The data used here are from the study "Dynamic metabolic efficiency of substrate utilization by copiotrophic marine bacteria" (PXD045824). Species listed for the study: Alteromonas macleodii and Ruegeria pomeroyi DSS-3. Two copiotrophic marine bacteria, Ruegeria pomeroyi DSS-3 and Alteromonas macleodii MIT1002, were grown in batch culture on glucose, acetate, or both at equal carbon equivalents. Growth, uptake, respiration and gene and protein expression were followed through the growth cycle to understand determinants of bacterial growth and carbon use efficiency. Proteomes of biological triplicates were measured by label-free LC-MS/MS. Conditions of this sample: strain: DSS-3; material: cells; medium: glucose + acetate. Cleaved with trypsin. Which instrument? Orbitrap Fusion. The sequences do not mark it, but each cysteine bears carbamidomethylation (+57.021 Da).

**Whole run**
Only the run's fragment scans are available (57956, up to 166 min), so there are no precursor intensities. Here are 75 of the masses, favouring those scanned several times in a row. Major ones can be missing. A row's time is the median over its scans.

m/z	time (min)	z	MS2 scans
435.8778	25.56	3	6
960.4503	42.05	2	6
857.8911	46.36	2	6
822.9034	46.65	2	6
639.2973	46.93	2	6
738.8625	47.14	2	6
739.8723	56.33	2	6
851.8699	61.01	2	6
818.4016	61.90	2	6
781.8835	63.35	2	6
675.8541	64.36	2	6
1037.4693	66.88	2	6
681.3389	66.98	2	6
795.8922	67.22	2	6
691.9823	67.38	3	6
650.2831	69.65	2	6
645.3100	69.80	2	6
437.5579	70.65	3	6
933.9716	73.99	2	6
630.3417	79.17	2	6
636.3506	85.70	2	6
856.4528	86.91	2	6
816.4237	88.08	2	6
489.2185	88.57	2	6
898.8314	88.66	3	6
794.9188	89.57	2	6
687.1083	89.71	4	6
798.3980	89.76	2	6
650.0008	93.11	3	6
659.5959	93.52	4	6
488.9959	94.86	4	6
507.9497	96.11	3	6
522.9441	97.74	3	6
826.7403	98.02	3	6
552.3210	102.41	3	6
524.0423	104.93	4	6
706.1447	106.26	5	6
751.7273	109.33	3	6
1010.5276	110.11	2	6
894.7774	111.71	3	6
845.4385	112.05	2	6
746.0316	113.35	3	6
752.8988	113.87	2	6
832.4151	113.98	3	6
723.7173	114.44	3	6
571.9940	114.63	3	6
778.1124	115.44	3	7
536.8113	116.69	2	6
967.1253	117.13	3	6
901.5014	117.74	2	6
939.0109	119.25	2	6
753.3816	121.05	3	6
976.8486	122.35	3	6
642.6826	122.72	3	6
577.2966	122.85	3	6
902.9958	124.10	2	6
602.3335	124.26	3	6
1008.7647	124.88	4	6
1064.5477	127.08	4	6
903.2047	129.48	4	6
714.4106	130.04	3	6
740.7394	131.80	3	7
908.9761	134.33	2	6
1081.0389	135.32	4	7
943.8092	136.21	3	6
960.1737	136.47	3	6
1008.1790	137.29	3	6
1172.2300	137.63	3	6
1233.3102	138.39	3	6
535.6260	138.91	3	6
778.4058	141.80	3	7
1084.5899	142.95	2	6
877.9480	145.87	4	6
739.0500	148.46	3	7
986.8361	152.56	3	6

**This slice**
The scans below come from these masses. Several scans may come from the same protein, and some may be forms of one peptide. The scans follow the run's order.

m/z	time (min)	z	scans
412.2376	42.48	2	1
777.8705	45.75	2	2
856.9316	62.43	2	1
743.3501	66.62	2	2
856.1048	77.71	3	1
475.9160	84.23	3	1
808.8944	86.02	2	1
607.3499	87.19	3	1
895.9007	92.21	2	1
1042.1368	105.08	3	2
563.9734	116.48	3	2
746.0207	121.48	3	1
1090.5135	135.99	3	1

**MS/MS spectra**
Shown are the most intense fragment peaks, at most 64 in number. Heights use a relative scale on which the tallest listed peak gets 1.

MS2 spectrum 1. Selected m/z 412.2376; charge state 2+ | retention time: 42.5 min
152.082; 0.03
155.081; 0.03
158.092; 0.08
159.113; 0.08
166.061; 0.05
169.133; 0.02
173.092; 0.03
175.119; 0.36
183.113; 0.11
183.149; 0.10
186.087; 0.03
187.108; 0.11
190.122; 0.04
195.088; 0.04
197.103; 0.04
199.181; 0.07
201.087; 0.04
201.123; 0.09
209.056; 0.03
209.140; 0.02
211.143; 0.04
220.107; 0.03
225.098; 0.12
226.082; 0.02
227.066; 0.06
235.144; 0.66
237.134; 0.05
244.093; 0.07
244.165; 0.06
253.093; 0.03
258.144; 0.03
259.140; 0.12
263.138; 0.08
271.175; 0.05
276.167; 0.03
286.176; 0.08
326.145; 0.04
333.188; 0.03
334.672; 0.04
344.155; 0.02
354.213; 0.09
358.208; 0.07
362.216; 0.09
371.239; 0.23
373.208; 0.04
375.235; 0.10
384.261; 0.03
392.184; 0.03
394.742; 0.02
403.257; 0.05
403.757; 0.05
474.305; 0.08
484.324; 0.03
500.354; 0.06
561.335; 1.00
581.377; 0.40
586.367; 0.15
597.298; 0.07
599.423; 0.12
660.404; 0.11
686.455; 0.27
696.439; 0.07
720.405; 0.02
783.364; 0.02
Best candidate: YVSVVTR
Probability correct: 0.99
From: Mechanosensitive ion channel family protein (SPO0218, Q5LX04)
Identified fragments:
  158.092 y1-NH3+
  159.113 internal VS-CO
  175.119 y1+
  183.113 internal VT-H2O
  187.108 internal VS
  201.123 internal VT
  235.144 a2+
  259.140 y2-NH3+
  263.138 b2+
  276.167 y2+
  286.176 internal VSV
  358.208 y3-NH3+
  375.235 y3+
  474.305 y4+
  561.335 y5+
  660.404 y6+

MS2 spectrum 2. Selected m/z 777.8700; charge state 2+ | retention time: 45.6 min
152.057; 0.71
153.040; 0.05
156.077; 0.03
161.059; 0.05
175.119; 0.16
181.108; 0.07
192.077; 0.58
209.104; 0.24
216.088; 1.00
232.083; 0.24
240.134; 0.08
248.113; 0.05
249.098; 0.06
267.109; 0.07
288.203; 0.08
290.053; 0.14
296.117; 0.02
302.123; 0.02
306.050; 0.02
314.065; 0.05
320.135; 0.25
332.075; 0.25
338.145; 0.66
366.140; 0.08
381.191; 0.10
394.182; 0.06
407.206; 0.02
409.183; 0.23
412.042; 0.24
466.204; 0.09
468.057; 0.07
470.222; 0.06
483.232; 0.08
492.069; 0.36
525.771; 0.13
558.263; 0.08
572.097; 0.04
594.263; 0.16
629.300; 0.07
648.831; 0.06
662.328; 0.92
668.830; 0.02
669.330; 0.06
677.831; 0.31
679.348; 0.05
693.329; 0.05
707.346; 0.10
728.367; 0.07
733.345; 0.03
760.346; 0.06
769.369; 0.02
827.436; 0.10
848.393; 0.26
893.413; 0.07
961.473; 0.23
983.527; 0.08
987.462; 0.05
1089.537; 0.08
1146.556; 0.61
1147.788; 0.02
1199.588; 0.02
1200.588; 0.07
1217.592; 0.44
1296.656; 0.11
Best candidate: AEHAGQLADGPTMTR
Probability correct: 0.99
From: DUF4440 domain-containing protein (SPO1334, Q5LTS8)
Identified fragments:
  175.119 y1+
  181.108 internal HA-CO
  209.104 internal HA
  249.098 internal EH-H2O
  267.109 internal EH
  320.135 b3-H2O+
  338.145 b3+
  394.182 internal HAGQ
  407.206 y3+
  409.183 b4+
  466.204 b5+
  594.263 b6+
  662.328 y6+
  668.830 y13-H2O++
  677.831 y13++
  679.348 a7+
  707.346 b7+
  733.345 y14-H2O++
  848.393 y8+
  893.413 b9+
  961.473 y9+
  1089.537 y10+
  1146.556 y11+
  1199.588 y12-H2O+
  1217.592 y12+

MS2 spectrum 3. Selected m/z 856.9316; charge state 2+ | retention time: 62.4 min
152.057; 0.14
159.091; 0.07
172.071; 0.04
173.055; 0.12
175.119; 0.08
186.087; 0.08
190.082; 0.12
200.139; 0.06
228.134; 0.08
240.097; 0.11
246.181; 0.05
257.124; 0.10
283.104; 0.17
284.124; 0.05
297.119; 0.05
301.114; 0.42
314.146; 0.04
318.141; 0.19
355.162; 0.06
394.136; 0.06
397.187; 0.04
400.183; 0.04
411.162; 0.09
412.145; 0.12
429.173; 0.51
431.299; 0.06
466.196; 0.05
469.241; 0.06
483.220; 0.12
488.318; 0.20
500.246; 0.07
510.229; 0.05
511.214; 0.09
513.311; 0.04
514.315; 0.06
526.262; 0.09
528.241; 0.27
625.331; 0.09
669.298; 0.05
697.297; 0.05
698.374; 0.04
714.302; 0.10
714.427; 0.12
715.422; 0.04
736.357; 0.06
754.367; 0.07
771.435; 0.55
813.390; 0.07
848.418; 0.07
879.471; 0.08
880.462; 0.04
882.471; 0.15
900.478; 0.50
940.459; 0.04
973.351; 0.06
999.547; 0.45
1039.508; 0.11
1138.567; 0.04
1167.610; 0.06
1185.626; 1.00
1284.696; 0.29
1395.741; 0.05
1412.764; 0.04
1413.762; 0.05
Best candidate: DGQQVWVEGPEGGKVK
Probability correct: 0.99
From: Formate dehydrogenase, alpha subunit, putative (SPO1796, Q5LSH2)
Identified fragments:
  159.091 immonium W
  173.055 b2+
  186.087 internal GQ
  200.139 internal QV-CO
  228.134 internal QV
  246.181 y2+
  257.124 internal QQ
  283.104 b3-H2O+
  284.124 internal EGP
  301.114 b3+
  314.146 internal GQQ
  411.162 b4-H2O+
  412.145 b4-NH3+
  429.173 b4+
  431.299 y4+
  469.241 internal PEGGK
  488.318 y5+
  500.246 a5+
  510.229 b5-H2O+
  511.214 b5-NH3+
  528.241 b5+
  697.297 b6-NH3+
  698.374 y13-NH3++
  771.435 y8+
  813.390 b7+
  848.418 p-NH3++
  882.471 y9-H2O+
  900.478 y9+
  999.547 y10+
  1167.610 y11-H2O+
  1185.626 y11+
  1284.696 y12+
  1412.764 y13+
  1413.762 y13+ M+1

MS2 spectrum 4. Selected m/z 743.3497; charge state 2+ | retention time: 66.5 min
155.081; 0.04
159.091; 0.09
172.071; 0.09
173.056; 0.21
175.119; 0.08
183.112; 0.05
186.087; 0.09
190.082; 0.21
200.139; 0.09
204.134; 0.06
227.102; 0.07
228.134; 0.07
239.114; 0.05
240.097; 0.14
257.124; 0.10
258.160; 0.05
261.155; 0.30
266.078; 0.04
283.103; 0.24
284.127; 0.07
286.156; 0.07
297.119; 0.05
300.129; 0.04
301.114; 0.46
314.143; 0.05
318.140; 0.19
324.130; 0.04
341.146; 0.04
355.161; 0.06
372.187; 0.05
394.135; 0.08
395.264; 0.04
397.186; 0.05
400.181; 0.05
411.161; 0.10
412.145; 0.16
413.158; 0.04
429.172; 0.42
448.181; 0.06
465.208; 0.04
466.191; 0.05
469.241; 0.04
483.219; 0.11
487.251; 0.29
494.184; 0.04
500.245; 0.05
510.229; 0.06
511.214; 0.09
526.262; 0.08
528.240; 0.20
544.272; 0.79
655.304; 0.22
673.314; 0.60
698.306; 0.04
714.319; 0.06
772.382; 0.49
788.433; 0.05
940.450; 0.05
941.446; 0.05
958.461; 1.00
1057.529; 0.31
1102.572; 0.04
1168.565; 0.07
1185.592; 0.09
Compared with scan 3, this peptide measures about 227.16 Da lighter. Shared peaks include scan 3's b2+, b3+, b4+ and b5+. Shifted by that mass: scan 3's y4+ to 204.134 (y2+ here), y5+ to 261.155 (y3+ here), y8+ to 544.272 (y6+ here), y9+ to 673.314 (y7+ here), y10+ to 772.382 (y8+ here).
Best candidate: DGQQVWVEGPEGGK
Probability correct: 0.99
From: Formate dehydrogenase, alpha subunit, putative (SPO1796, Q5LSH2)
Identified fragments:
  155.081 internal GP
  159.091 immonium W
  173.056 b2+
  186.087 internal GQ
  200.139 internal QV-CO
  204.134 y2+
  227.102 internal PE
  228.134 internal QV
  257.124 internal QQ
  258.160 internal VW-CO
  261.155 y3+
  283.103 b3-H2O+
  286.156 internal VW
  301.114 b3+
  314.143 internal GQQ
  341.146 internal GPEG
  372.187 y4-H2O+
  411.161 b4-H2O+
  412.145 b4-NH3+
  429.172 b4+
  469.241 y5-H2O+
  487.251 y5+
  500.245 a5+
  510.229 b5-H2O+
  511.214 b5-NH3+
  526.262 y6-H2O+
  528.240 b5+
  544.272 y6+
  655.304 y7-H2O+
  673.314 y7+
  714.319 b6+
  772.382 y8+
  940.450 y9-H2O+
  941.446 y9-H2O+ M+1
  958.461 y9+
  1057.529 y10+
  1168.565 y11-NH3+
  1185.592 y11+

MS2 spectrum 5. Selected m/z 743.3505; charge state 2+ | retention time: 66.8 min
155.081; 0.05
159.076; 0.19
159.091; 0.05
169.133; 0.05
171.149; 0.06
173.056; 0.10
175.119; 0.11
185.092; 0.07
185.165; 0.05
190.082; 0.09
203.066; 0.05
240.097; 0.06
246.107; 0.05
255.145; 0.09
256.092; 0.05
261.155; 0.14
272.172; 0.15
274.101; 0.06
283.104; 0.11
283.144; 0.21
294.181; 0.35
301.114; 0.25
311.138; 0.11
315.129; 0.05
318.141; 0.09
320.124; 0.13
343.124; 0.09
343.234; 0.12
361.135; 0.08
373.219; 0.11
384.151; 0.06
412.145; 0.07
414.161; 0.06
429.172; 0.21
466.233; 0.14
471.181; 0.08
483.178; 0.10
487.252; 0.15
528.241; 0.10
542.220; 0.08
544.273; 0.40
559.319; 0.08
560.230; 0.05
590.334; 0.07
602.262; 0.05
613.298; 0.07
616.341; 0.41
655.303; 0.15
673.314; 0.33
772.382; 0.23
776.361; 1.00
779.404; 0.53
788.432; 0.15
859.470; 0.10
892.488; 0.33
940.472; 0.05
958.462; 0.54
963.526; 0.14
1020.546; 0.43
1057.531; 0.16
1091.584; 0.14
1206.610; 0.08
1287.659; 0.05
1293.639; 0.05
The same precursor as scan 4 and at about the same time. The peaks in common include scan 4's b5+, y3+, y5+, y6+, y7+, y8+, y9+ and y10+.
Best candidate: DGQQVWVEGPEGGK
Probability correct: 0.99
From: Formate dehydrogenase, alpha subunit, putative (SPO1796, Q5LSH2)
Identified fragments:
  159.091 immonium W
  173.056 b2+
  261.155 y3+
  283.104 b3-H2O+
  301.114 b3+
  412.145 b4-NH3+
  429.172 b4+
  487.252 y5+
  528.241 b5+
  544.273 y6+
  655.303 y7-H2O+
  673.314 y7+
  772.382 y8+
  958.462 y9+
  1057.531 y10+

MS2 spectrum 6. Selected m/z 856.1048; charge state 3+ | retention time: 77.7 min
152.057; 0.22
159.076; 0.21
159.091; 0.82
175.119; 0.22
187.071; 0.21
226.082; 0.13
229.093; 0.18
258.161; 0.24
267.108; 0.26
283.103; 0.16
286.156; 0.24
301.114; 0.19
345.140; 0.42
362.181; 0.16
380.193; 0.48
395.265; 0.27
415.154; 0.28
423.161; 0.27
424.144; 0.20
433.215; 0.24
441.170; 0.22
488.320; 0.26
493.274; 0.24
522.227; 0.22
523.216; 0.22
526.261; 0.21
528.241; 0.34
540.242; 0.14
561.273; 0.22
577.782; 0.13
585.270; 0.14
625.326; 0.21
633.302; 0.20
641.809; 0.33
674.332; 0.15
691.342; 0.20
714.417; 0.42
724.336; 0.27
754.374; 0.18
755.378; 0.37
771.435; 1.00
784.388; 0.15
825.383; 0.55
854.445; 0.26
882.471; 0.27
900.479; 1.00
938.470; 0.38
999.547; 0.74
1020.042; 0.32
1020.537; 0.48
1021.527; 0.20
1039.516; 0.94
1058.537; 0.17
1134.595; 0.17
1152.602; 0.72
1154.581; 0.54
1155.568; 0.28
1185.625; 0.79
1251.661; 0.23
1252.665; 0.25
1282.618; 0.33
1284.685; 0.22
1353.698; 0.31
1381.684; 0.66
Compared with scan 3, this peptide measures about 853.44 Da heavier. Recurring here: scan 3's y5+, y8+, y9+, y10+, y11+ and y12+. Moved by the same mass: scan 3's b4+ to 1282.618 (b12+ here), b5+ to 1381.684 (b13+ here).
Best candidate: DANNLGIRDGQQVWVEGPEGGKVK
Probability correct: 0.99
From: Formate dehydrogenase, alpha subunit, putative (SPO1796, Q5LSH2)
Identified fragments:
  159.076 a2+
  159.091 immonium W
  187.071 b2+
  229.093 internal NN
  258.161 internal VW-CO
  283.103 b3-H2O+
  286.156 internal VW
  301.114 b3+
  415.154 b4+
  488.320 y5+
  528.241 b5+
  577.782 b11++
  585.270 b6+
  633.302 b12-NH3++
  641.809 b12++
  691.342 b13++
  714.417 y7+
  771.435 y8+
  784.388 b14++
  854.445 b8+
  882.471 y9-H2O+
  900.479 y9+
  999.547 y10+
  1020.042 y19++
  1020.537 y19++ M+1
  1185.625 y11+
  1282.618 b12+
  1284.685 y12+
  1381.684 b13+
Further peaks fit a co-eluting peptide: ENGGTVLTLTYQGSNR, charge 2, m/z 855.42; its peaks: y1+ 175.119, y4+ 433.215, y5+ 561.273, y6+ 724.336, y7+ 825.383, y8+ 938.470, y9+ 1039.516, y10+ 1152.602, y11+ 1251.661

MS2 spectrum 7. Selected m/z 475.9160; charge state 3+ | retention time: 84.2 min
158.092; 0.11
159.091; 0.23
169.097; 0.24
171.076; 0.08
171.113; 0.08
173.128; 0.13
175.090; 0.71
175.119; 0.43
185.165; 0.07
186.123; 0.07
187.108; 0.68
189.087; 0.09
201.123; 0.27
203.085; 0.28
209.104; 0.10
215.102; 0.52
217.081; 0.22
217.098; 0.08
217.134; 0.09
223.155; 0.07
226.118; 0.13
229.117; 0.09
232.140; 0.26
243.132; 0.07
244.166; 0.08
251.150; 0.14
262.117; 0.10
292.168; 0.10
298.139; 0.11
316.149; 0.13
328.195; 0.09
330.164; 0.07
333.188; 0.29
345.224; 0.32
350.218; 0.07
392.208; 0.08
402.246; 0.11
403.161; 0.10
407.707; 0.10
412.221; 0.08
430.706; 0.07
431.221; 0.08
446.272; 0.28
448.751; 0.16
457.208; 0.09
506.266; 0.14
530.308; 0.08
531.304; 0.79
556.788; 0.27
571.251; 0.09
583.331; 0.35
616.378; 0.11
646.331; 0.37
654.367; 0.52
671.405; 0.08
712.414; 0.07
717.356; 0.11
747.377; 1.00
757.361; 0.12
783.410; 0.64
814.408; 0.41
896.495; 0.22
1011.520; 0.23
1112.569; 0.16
Best candidate: VDVTDIEAHLGTR
Probability correct: 0.99
From: Probable nicotinate-nucleotide adenylyltransferase (nadD, Q5LW93)
Identified fragments:
  158.092 y1-NH3+
  175.119 y1+
  187.108 a2+
  215.102 b2+
  292.168 y5++
  298.139 internal DVT-H2O
  316.149 internal DVT
  330.164 internal TDI
  333.188 y3+
  392.208 y7++
  446.272 y4+
  448.751 y8++
  506.266 y9++
  556.788 y10++
  583.331 y5+
  654.367 y6+
  783.410 y7+
  896.495 y8+
  1011.520 y9+
  1112.569 y10+

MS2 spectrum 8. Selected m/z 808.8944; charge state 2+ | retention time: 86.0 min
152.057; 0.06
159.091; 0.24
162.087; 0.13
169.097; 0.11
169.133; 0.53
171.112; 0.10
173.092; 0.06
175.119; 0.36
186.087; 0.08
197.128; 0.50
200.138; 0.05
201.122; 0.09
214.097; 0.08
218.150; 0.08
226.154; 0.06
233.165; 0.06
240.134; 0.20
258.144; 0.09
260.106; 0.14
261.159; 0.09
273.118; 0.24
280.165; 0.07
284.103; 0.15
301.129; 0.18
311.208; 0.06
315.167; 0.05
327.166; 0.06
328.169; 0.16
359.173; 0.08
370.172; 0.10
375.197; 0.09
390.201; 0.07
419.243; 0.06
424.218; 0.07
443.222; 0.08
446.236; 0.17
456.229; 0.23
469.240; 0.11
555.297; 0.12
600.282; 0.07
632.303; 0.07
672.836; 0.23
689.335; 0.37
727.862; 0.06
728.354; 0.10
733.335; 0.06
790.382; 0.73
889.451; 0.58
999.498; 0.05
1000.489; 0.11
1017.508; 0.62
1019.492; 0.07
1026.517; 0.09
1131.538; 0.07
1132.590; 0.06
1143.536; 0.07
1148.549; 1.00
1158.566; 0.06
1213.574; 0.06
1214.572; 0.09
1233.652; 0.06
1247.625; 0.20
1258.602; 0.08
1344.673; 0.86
Best candidate: SGQPVMQVTGWAAER
Probability correct: 0.99
From: Holo-[acyl-carrier-protein] synthase (acpS, Q5LNK3)
Identified fragments:
  159.091 immonium W
  169.133 internal PV-CO
  175.119 y1+
  186.087 internal GQ
  197.128 internal PV
  201.122 internal VT
  240.134 internal VTG-H2O
  258.144 internal VTG
  260.106 internal MQ
  273.118 b3+
  328.169 internal PVM
  359.173 internal VMQ
  370.172 b4+
  375.197 y3+
  446.236 y4+
  456.229 internal QPVM
  469.240 b5+
  555.297 internal PVMQV
  600.282 b6+
  672.836 y12++
  689.335 y6+
  727.862 y13-H2O++
  728.354 y13-NH3++
  790.382 y7+
  889.451 y8+
  999.498 y9-H2O+
  1000.489 y9-NH3+
  1017.508 y9+
  1148.549 y10+
  1247.625 y11+
  1344.673 y12+

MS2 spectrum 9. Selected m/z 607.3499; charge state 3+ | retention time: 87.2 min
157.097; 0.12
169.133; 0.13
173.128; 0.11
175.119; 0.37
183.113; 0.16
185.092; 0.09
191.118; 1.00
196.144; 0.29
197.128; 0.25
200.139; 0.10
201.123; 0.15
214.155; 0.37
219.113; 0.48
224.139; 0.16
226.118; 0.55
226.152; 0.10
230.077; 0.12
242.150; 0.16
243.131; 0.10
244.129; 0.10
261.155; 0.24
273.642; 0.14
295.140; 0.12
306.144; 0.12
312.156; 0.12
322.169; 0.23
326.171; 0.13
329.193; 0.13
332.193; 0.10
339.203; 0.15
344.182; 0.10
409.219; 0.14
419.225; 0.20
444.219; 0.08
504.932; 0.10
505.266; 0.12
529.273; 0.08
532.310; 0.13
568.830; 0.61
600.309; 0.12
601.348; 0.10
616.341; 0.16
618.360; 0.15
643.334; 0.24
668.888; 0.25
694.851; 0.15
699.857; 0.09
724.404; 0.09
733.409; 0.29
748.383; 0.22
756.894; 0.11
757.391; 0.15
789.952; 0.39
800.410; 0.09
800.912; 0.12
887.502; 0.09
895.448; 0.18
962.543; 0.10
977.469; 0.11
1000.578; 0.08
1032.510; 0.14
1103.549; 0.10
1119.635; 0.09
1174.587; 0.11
Best candidate: QIIETVPVGVLARPGDR
Probability correct: 0.90
From: Probable nicotinate-nucleotide adenylyltransferase (nadD, Q5LW93)
Identified fragments:
  175.119 y1+
  214.155 a2+
  224.139 b2-H2O+
  242.150 b2+
  326.171 internal IET-H2O
  344.182 internal IET
  444.219 y4+
  568.830 y11++
  601.348 p-H2O+++
  618.360 y12++
  668.888 y13++
  724.404 y14-H2O++
  733.409 y14++
  789.952 y15++
  1119.635 y11-NH3+
Further peaks fit a co-eluting peptide: AFSPQLAAHFSEISANK, charge 3, m/z 606.64; its peaks: b2+ 219.113, y2+ 261.155, b3+ 306.144, y3+ 332.193, y4+ 419.225, y5+ 532.310, y7+ 748.383, y8+ 895.448, y9+ 1032.510, y10+ 1103.549, y11+ 1174.587

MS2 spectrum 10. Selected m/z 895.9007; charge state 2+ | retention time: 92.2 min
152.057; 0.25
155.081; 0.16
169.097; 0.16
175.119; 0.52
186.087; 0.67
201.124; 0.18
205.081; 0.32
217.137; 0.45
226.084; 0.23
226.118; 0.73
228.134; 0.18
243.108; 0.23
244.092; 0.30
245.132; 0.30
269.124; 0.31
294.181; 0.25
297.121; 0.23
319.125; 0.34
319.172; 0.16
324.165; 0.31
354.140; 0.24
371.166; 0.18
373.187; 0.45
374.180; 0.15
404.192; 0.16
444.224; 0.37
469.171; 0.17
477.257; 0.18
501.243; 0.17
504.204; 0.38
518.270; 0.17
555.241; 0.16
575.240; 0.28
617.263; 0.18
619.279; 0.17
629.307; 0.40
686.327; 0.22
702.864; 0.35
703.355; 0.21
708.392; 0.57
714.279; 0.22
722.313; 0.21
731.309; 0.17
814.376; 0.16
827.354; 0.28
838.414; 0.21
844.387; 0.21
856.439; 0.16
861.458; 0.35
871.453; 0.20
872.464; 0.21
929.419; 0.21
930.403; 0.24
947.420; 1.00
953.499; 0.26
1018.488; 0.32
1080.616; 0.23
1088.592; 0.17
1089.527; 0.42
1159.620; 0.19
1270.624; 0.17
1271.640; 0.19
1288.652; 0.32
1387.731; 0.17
Best candidate: MLENEGGLPQFAGQGGAD
Probability correct: 0.99
From: Mechanosensitive ion channel family protein (SPO0218, Q5LX04)
Identified fragments:
  186.087 internal GGA
  205.081 y2+
  217.137 a2+
  228.134 internal GGL
  243.108 internal GQG
  244.092 y3-H2O+
  245.132 b2+
  319.125 y4+
  373.187 internal PQF
  374.180 b3+
  404.192 internal QFAG
  444.224 internal PQFA
  501.243 internal PQFAG
  504.204 y6+
  575.240 y7+
  617.263 b5+
  629.307 internal PQFAGQ
  714.279 b7-NH3+
  722.313 y8+
  731.309 b7+
  827.354 b8-NH3+
  844.387 b8+
  929.419 y10-H2O+
  930.403 y10-NH3+
  947.420 y10+
Further peaks fit a co-eluting peptide: IDSWTVASQALGQDGSR, charge 2, m/z 895.94; its peaks: y1+ 175.119, y3+ 319.172, y6+ 619.279, y10+ 1018.488, y11+ 1089.527

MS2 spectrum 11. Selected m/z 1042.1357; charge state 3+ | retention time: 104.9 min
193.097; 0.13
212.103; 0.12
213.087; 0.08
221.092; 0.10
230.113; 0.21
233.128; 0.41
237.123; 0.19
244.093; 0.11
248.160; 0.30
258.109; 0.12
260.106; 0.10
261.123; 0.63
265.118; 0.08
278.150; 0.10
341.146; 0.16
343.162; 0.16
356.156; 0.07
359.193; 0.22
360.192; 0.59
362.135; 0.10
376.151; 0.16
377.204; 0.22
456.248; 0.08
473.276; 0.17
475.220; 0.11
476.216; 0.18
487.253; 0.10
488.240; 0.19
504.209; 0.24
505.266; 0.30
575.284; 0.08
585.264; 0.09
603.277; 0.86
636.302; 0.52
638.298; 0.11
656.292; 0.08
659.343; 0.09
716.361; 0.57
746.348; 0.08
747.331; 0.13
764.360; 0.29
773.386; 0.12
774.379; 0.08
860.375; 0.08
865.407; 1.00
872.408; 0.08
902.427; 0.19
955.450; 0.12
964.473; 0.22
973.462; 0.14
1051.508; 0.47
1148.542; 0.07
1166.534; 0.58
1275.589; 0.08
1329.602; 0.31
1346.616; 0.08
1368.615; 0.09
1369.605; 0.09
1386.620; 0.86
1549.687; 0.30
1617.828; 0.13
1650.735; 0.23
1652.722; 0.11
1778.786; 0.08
Best candidate: GADPYVLGEASNTAQTYGYDSVTQMQETK
Probability correct: 0.99
From: Formate dehydrogenase, alpha subunit, putative (SPO1796, Q5LSH2)
Identified fragments:
  193.097 internal YG-CO
  212.103 internal QT-H2O
  213.087 internal DP
  221.092 internal YG
  230.113 internal QT
  233.128 internal PY-CO
  237.123 internal TY-CO
  244.093 b3+
  248.160 y2+
  258.109 internal QE
  260.106 internal QM
  261.123 internal PY
  265.118 internal TY
  341.146 b4+
  359.193 y3-H2O+
  360.192 internal PYV
  376.151 internal DPY
  377.204 y3+
  473.276 internal PYVL
  475.220 internal DPYV
  476.216 a5+
  487.253 y4-H2O+
  488.240 y4-NH3+
  504.209 b5+
  505.266 y4+
  575.284 a6+
  585.264 b6-H2O+
  603.277 b6+
  636.302 y5+
  656.292 y11-H2O++
  659.343 internal PYVLGE
  716.361 b7+
  746.348 y6-H2O+
  747.331 y6-NH3+
  764.360 y6+
  773.386 b8+
  865.407 y7+
  902.427 b9+
  955.450 b10-H2O+
  964.473 y8+
  973.462 b10+
  1051.508 y9+
  1166.534 y10+
  1275.589 b13+
  1329.602 y11+
  1346.616 b14+
  1368.615 y12-H2O+
  1369.605 y12-NH3+
  1386.620 y12+
  1549.687 y13+
  1650.735 y14+
  1778.786 y15+

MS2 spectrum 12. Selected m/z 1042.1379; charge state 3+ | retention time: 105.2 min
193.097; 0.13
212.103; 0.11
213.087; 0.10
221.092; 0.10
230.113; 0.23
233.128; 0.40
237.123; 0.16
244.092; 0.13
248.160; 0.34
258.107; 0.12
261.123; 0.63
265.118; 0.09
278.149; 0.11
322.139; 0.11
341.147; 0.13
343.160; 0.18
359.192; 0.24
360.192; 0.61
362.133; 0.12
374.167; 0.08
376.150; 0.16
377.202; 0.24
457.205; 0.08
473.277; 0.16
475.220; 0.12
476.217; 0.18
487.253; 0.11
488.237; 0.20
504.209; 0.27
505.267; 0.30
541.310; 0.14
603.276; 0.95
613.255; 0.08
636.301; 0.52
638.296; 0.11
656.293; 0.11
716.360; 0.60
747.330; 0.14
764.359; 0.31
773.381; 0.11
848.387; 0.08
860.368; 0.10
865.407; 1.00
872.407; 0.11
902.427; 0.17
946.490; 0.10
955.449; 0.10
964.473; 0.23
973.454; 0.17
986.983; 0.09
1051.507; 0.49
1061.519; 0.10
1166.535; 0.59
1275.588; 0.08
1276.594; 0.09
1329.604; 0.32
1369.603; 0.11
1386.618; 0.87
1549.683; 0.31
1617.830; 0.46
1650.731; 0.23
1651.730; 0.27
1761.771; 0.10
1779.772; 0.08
The same precursor as scan 11 and at about the same time. The peaks in common include scan 11's y7+, y8+, y9+, y10+, y11+, y12+, y13+ and y14+.
Best candidate: GADPYVLGEASNTAQTYGYDSVTQMQETK
Probability correct: 0.99
From: Formate dehydrogenase, alpha subunit, putative (SPO1796, Q5LSH2)
Identified fragments:
  193.097 internal YG-CO
  212.103 internal QT-H2O
  213.087 internal DP
  221.092 internal YG
  230.113 internal QT
  233.128 internal PY-CO
  237.123 internal TY-CO
  244.092 b3+
  248.160 y2+
  258.107 internal QE
  261.123 internal PY
  265.118 internal TY
  322.139 internal TYG
  341.147 b4+
  359.192 y3-H2O+
  360.192 internal PYV
  374.167 y6-NH3++
  376.150 internal DPY
  377.202 y3+
  473.277 internal PYVL
  475.220 internal DPYV
  476.217 a5+
  487.253 y4-H2O+
  488.237 y4-NH3+
  504.209 b5+
  603.276 b6+
  636.301 y5+
  656.293 y11-H2O++
  716.360 b7+
  747.330 y6-NH3+
  764.359 y6+
  773.381 b8+
  848.387 y7-NH3+
  865.407 y7+
  902.427 b9+
  955.449 b10-H2O+
  964.473 y8+
  973.454 b10+
  1051.507 y9+
  1166.535 y10+
  1275.588 b13+
  1276.594 b13+ M+1
  1329.604 y11+
  1369.603 y12-NH3+
  1386.618 y12+
  1549.683 y13+
  1650.731 y14+
  1651.730 y14+ M+1
  1761.771 y15-NH3+

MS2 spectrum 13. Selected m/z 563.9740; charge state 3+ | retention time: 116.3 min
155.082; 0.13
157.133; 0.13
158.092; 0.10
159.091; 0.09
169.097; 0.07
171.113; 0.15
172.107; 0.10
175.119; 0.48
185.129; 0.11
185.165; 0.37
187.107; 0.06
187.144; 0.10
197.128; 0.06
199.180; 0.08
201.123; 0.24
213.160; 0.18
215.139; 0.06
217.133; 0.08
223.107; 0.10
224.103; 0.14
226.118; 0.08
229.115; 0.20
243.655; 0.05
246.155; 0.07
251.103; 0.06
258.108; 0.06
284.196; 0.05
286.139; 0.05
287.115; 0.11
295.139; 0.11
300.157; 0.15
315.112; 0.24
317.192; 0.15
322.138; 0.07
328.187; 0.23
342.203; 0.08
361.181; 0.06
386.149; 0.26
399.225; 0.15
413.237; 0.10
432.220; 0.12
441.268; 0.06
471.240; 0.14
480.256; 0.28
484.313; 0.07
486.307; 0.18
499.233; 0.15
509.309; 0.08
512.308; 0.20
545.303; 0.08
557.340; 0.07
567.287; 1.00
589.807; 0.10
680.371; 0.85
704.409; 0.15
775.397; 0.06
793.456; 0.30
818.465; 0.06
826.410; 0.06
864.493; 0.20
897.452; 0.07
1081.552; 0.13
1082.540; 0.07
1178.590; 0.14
Best candidate: VLDLAPGCALLSYAAR
Probability correct: 0.90
From: DUF4440 domain-containing protein (SPO1334, Q5LTS8)
Identified fragments:
  155.082 internal PG
  157.133 internal LA-CO
  158.092 y1-NH3+
  169.097 internal AP
  175.119 y1+
  185.129 internal LA
  185.165 a2+
  201.123 internal LS
  213.160 b2+
  223.107 internal SY-CO
  226.118 internal APG
  246.155 y2+
  251.103 internal SY
  300.157 internal DLA
  315.112 internal PGC
  317.192 y3+
  322.138 internal SYA
  328.187 b3+
  342.203 internal LDL
  386.149 internal APGC
  413.237 internal LDLA
  441.268 b4+
  480.256 y4+
  484.313 a5+
  499.233 internal PGCAL
  512.308 b5+
  567.287 y5+
  589.807 y11++
  680.371 y6+
  793.456 y7+
  826.410 b8+
  864.493 y8+
  897.452 b9+
  1081.552 y10+
  1178.590 y11+

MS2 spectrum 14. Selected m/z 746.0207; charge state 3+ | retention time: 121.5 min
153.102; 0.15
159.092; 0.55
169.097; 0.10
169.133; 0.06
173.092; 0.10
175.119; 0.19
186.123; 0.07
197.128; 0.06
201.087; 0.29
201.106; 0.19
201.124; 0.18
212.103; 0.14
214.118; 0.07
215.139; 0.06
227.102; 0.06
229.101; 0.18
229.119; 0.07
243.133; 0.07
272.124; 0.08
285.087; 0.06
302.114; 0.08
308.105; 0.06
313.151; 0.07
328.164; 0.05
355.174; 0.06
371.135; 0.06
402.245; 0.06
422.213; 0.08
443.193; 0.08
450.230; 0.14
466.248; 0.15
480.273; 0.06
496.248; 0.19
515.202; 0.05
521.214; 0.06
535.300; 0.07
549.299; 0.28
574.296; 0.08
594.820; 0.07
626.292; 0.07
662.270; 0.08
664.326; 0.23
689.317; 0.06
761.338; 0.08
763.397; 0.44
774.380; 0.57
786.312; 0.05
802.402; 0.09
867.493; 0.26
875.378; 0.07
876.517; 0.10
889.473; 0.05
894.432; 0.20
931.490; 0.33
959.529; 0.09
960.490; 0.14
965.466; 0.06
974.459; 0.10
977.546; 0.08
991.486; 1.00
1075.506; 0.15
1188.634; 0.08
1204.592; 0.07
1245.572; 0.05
Best candidate: AEAPAWCFVNVPMVDVSSTR
Probability correct: 0.99
From: Probable nicotinate-nucleotide adenylyltransferase (nadD, Q5LW93)
Identified fragments:
  159.092 immonium W
  169.097 internal AP
  169.133 internal VP-CO
  173.092 a2+
  175.119 y1+
  186.123 internal VN-CO
  197.128 internal VP
  201.087 b2+
  201.106 internal PM-CO
  214.118 internal VN
  229.101 internal PM
  272.124 b3+
  308.105 internal CF
  355.174 internal PAW
  443.193 internal PMVD
  450.230 y4+
  496.248 y9++
  521.214 internal CFVN
  549.299 y5+
  626.292 b6+
  662.270 internal PAWCF
  664.326 y6+
  761.338 internal PAWCFV
  763.397 y7+
  894.432 y8+
  974.459 y9-NH3+
  991.486 y9+
  1204.592 y11+
  1245.572 b11+
Further peaks fit a co-eluting peptide: NGIHILDLTQTVPM[Oxidation]LDQALK, charge 3, m/z 746.07; its peaks: b4+ 422.213, b5+ 535.300, y8+ 931.490, b9+ 977.546

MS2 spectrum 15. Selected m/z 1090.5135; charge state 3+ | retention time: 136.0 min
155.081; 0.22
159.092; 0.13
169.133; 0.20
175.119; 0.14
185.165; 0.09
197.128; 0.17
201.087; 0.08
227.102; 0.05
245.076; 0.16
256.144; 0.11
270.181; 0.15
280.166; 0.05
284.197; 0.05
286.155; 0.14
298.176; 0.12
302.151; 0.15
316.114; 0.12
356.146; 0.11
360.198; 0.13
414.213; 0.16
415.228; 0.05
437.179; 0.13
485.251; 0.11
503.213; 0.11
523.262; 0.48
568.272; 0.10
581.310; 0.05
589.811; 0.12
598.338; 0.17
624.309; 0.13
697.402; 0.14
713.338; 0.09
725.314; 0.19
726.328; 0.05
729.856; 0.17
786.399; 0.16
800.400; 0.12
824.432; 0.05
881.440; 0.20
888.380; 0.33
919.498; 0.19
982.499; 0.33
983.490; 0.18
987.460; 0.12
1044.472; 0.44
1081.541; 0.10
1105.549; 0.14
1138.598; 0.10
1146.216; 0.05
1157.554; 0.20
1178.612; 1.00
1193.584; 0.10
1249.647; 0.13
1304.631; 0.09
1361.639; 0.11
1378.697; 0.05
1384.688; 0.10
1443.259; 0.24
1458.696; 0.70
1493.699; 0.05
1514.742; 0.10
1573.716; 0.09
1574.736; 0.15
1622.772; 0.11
Best candidate: VWQALVDGDAAADEAALDPGFLGVYSDGFSGR
Probability correct: 0.99
From: DUF4440 domain-containing protein (SPO1334, Q5LTS8)
Identified fragments:
  159.092 immonium W
  175.119 y1+
  270.181 internal LGV
  286.155 b2+
  302.151 y3-NH3+
  316.114 internal ADE
  414.213 b3+
  485.251 b4+
  523.262 y5+
  581.310 b5-NH3+
  598.338 b5+
  697.402 b6+
  725.314 y7+
  729.856 y14++
  888.380 y8+
  987.460 y9+
  1044.472 y10+
  1157.554 y11+
  1304.631 y12+
  1361.639 y13+
  1458.696 y14+
  1573.716 y15+
Further peaks fit a co-eluting peptide: IGLPEEFPLSFTMSVEDEAPVTGTVTYANR, charge 3, m/z 1090.86; its peaks: b3+ 284.197, y3+ 360.198, y5+ 624.309, b7+ 786.399, y9+ 982.499, y11+ 1178.612, y12+ 1249.647, y13+ 1378.697, y15+ 1622.772

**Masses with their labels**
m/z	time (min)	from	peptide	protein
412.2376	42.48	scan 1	YVSVVTR	Mechanosensitive ion channel family protein (Q5LX04)
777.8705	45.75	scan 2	AEHAGQLADGPTMTR	DUF4440 domain-containing protein (Q5LTS8)
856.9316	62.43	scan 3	DGQQVWVEGPEGGKVK	Formate dehydrogenase, alpha subunit, putative (Q5LSH2)
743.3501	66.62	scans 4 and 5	DGQQVWVEGPEGGK	Formate dehydrogenase, alpha subunit, putative (Q5LSH2)
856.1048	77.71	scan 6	DANNLGIRDGQQVWVEGPEGGKVK	Formate dehydrogenase, alpha subunit, putative (Q5LSH2)
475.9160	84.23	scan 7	VDVTDIEAHLGTR	nadD
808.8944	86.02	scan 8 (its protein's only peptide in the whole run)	SGQPVMQVTGWAAER	acpS (rests on one peptide)
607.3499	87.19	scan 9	QIIETVPVGVLARPGDR	nadD
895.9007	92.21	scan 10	MLENEGGLPQFAGQGGAD	Mechanosensitive ion channel family protein (Q5LX04)
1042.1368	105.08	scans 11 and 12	GADPYVLGEASNTAQTYGYDSVTQMQETK	Formate dehydrogenase, alpha subunit, putative (Q5LSH2)
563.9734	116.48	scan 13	VLDLAPGCALLSYAAR	DUF4440 domain-containing protein (Q5LTS8)
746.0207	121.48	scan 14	AEAPAWCFVNVPMVDVSSTR	nadD
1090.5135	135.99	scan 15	VWQALVDGDAAADEAALDPGFLGVYSDGFSGR	DUF4440 domain-containing protein (Q5LTS8)

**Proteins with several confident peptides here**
- Scans 1 and 10: 2 peptides of Mechanosensitive ion channel family protein (SPO0218, Q5LX04). These scans cover residues 303-309 and 433-450 of its 450 residues.
- Scans 2, 13 and 15: 3 peptides of DUF4440 domain-containing protein (SPO1334, Q5LTS8). These scans cover residues 15-61 and 69-84 of its 122 residues.
- Scans 3, 4, 5, 6, 11 and 12: 4 peptides of Formate dehydrogenase, alpha subunit, putative (SPO1796, Q5LSH2). These scans cover residues 868-891 and 927-955 of its 964 residues.
- Scans 7, 9 and 14: 3 peptides of Probable nicotinate-nucleotide adenylyltransferase (nadD, Q5LW93). These scans cover residues 78-90, 128-144 and 172-191 of its 213 residues.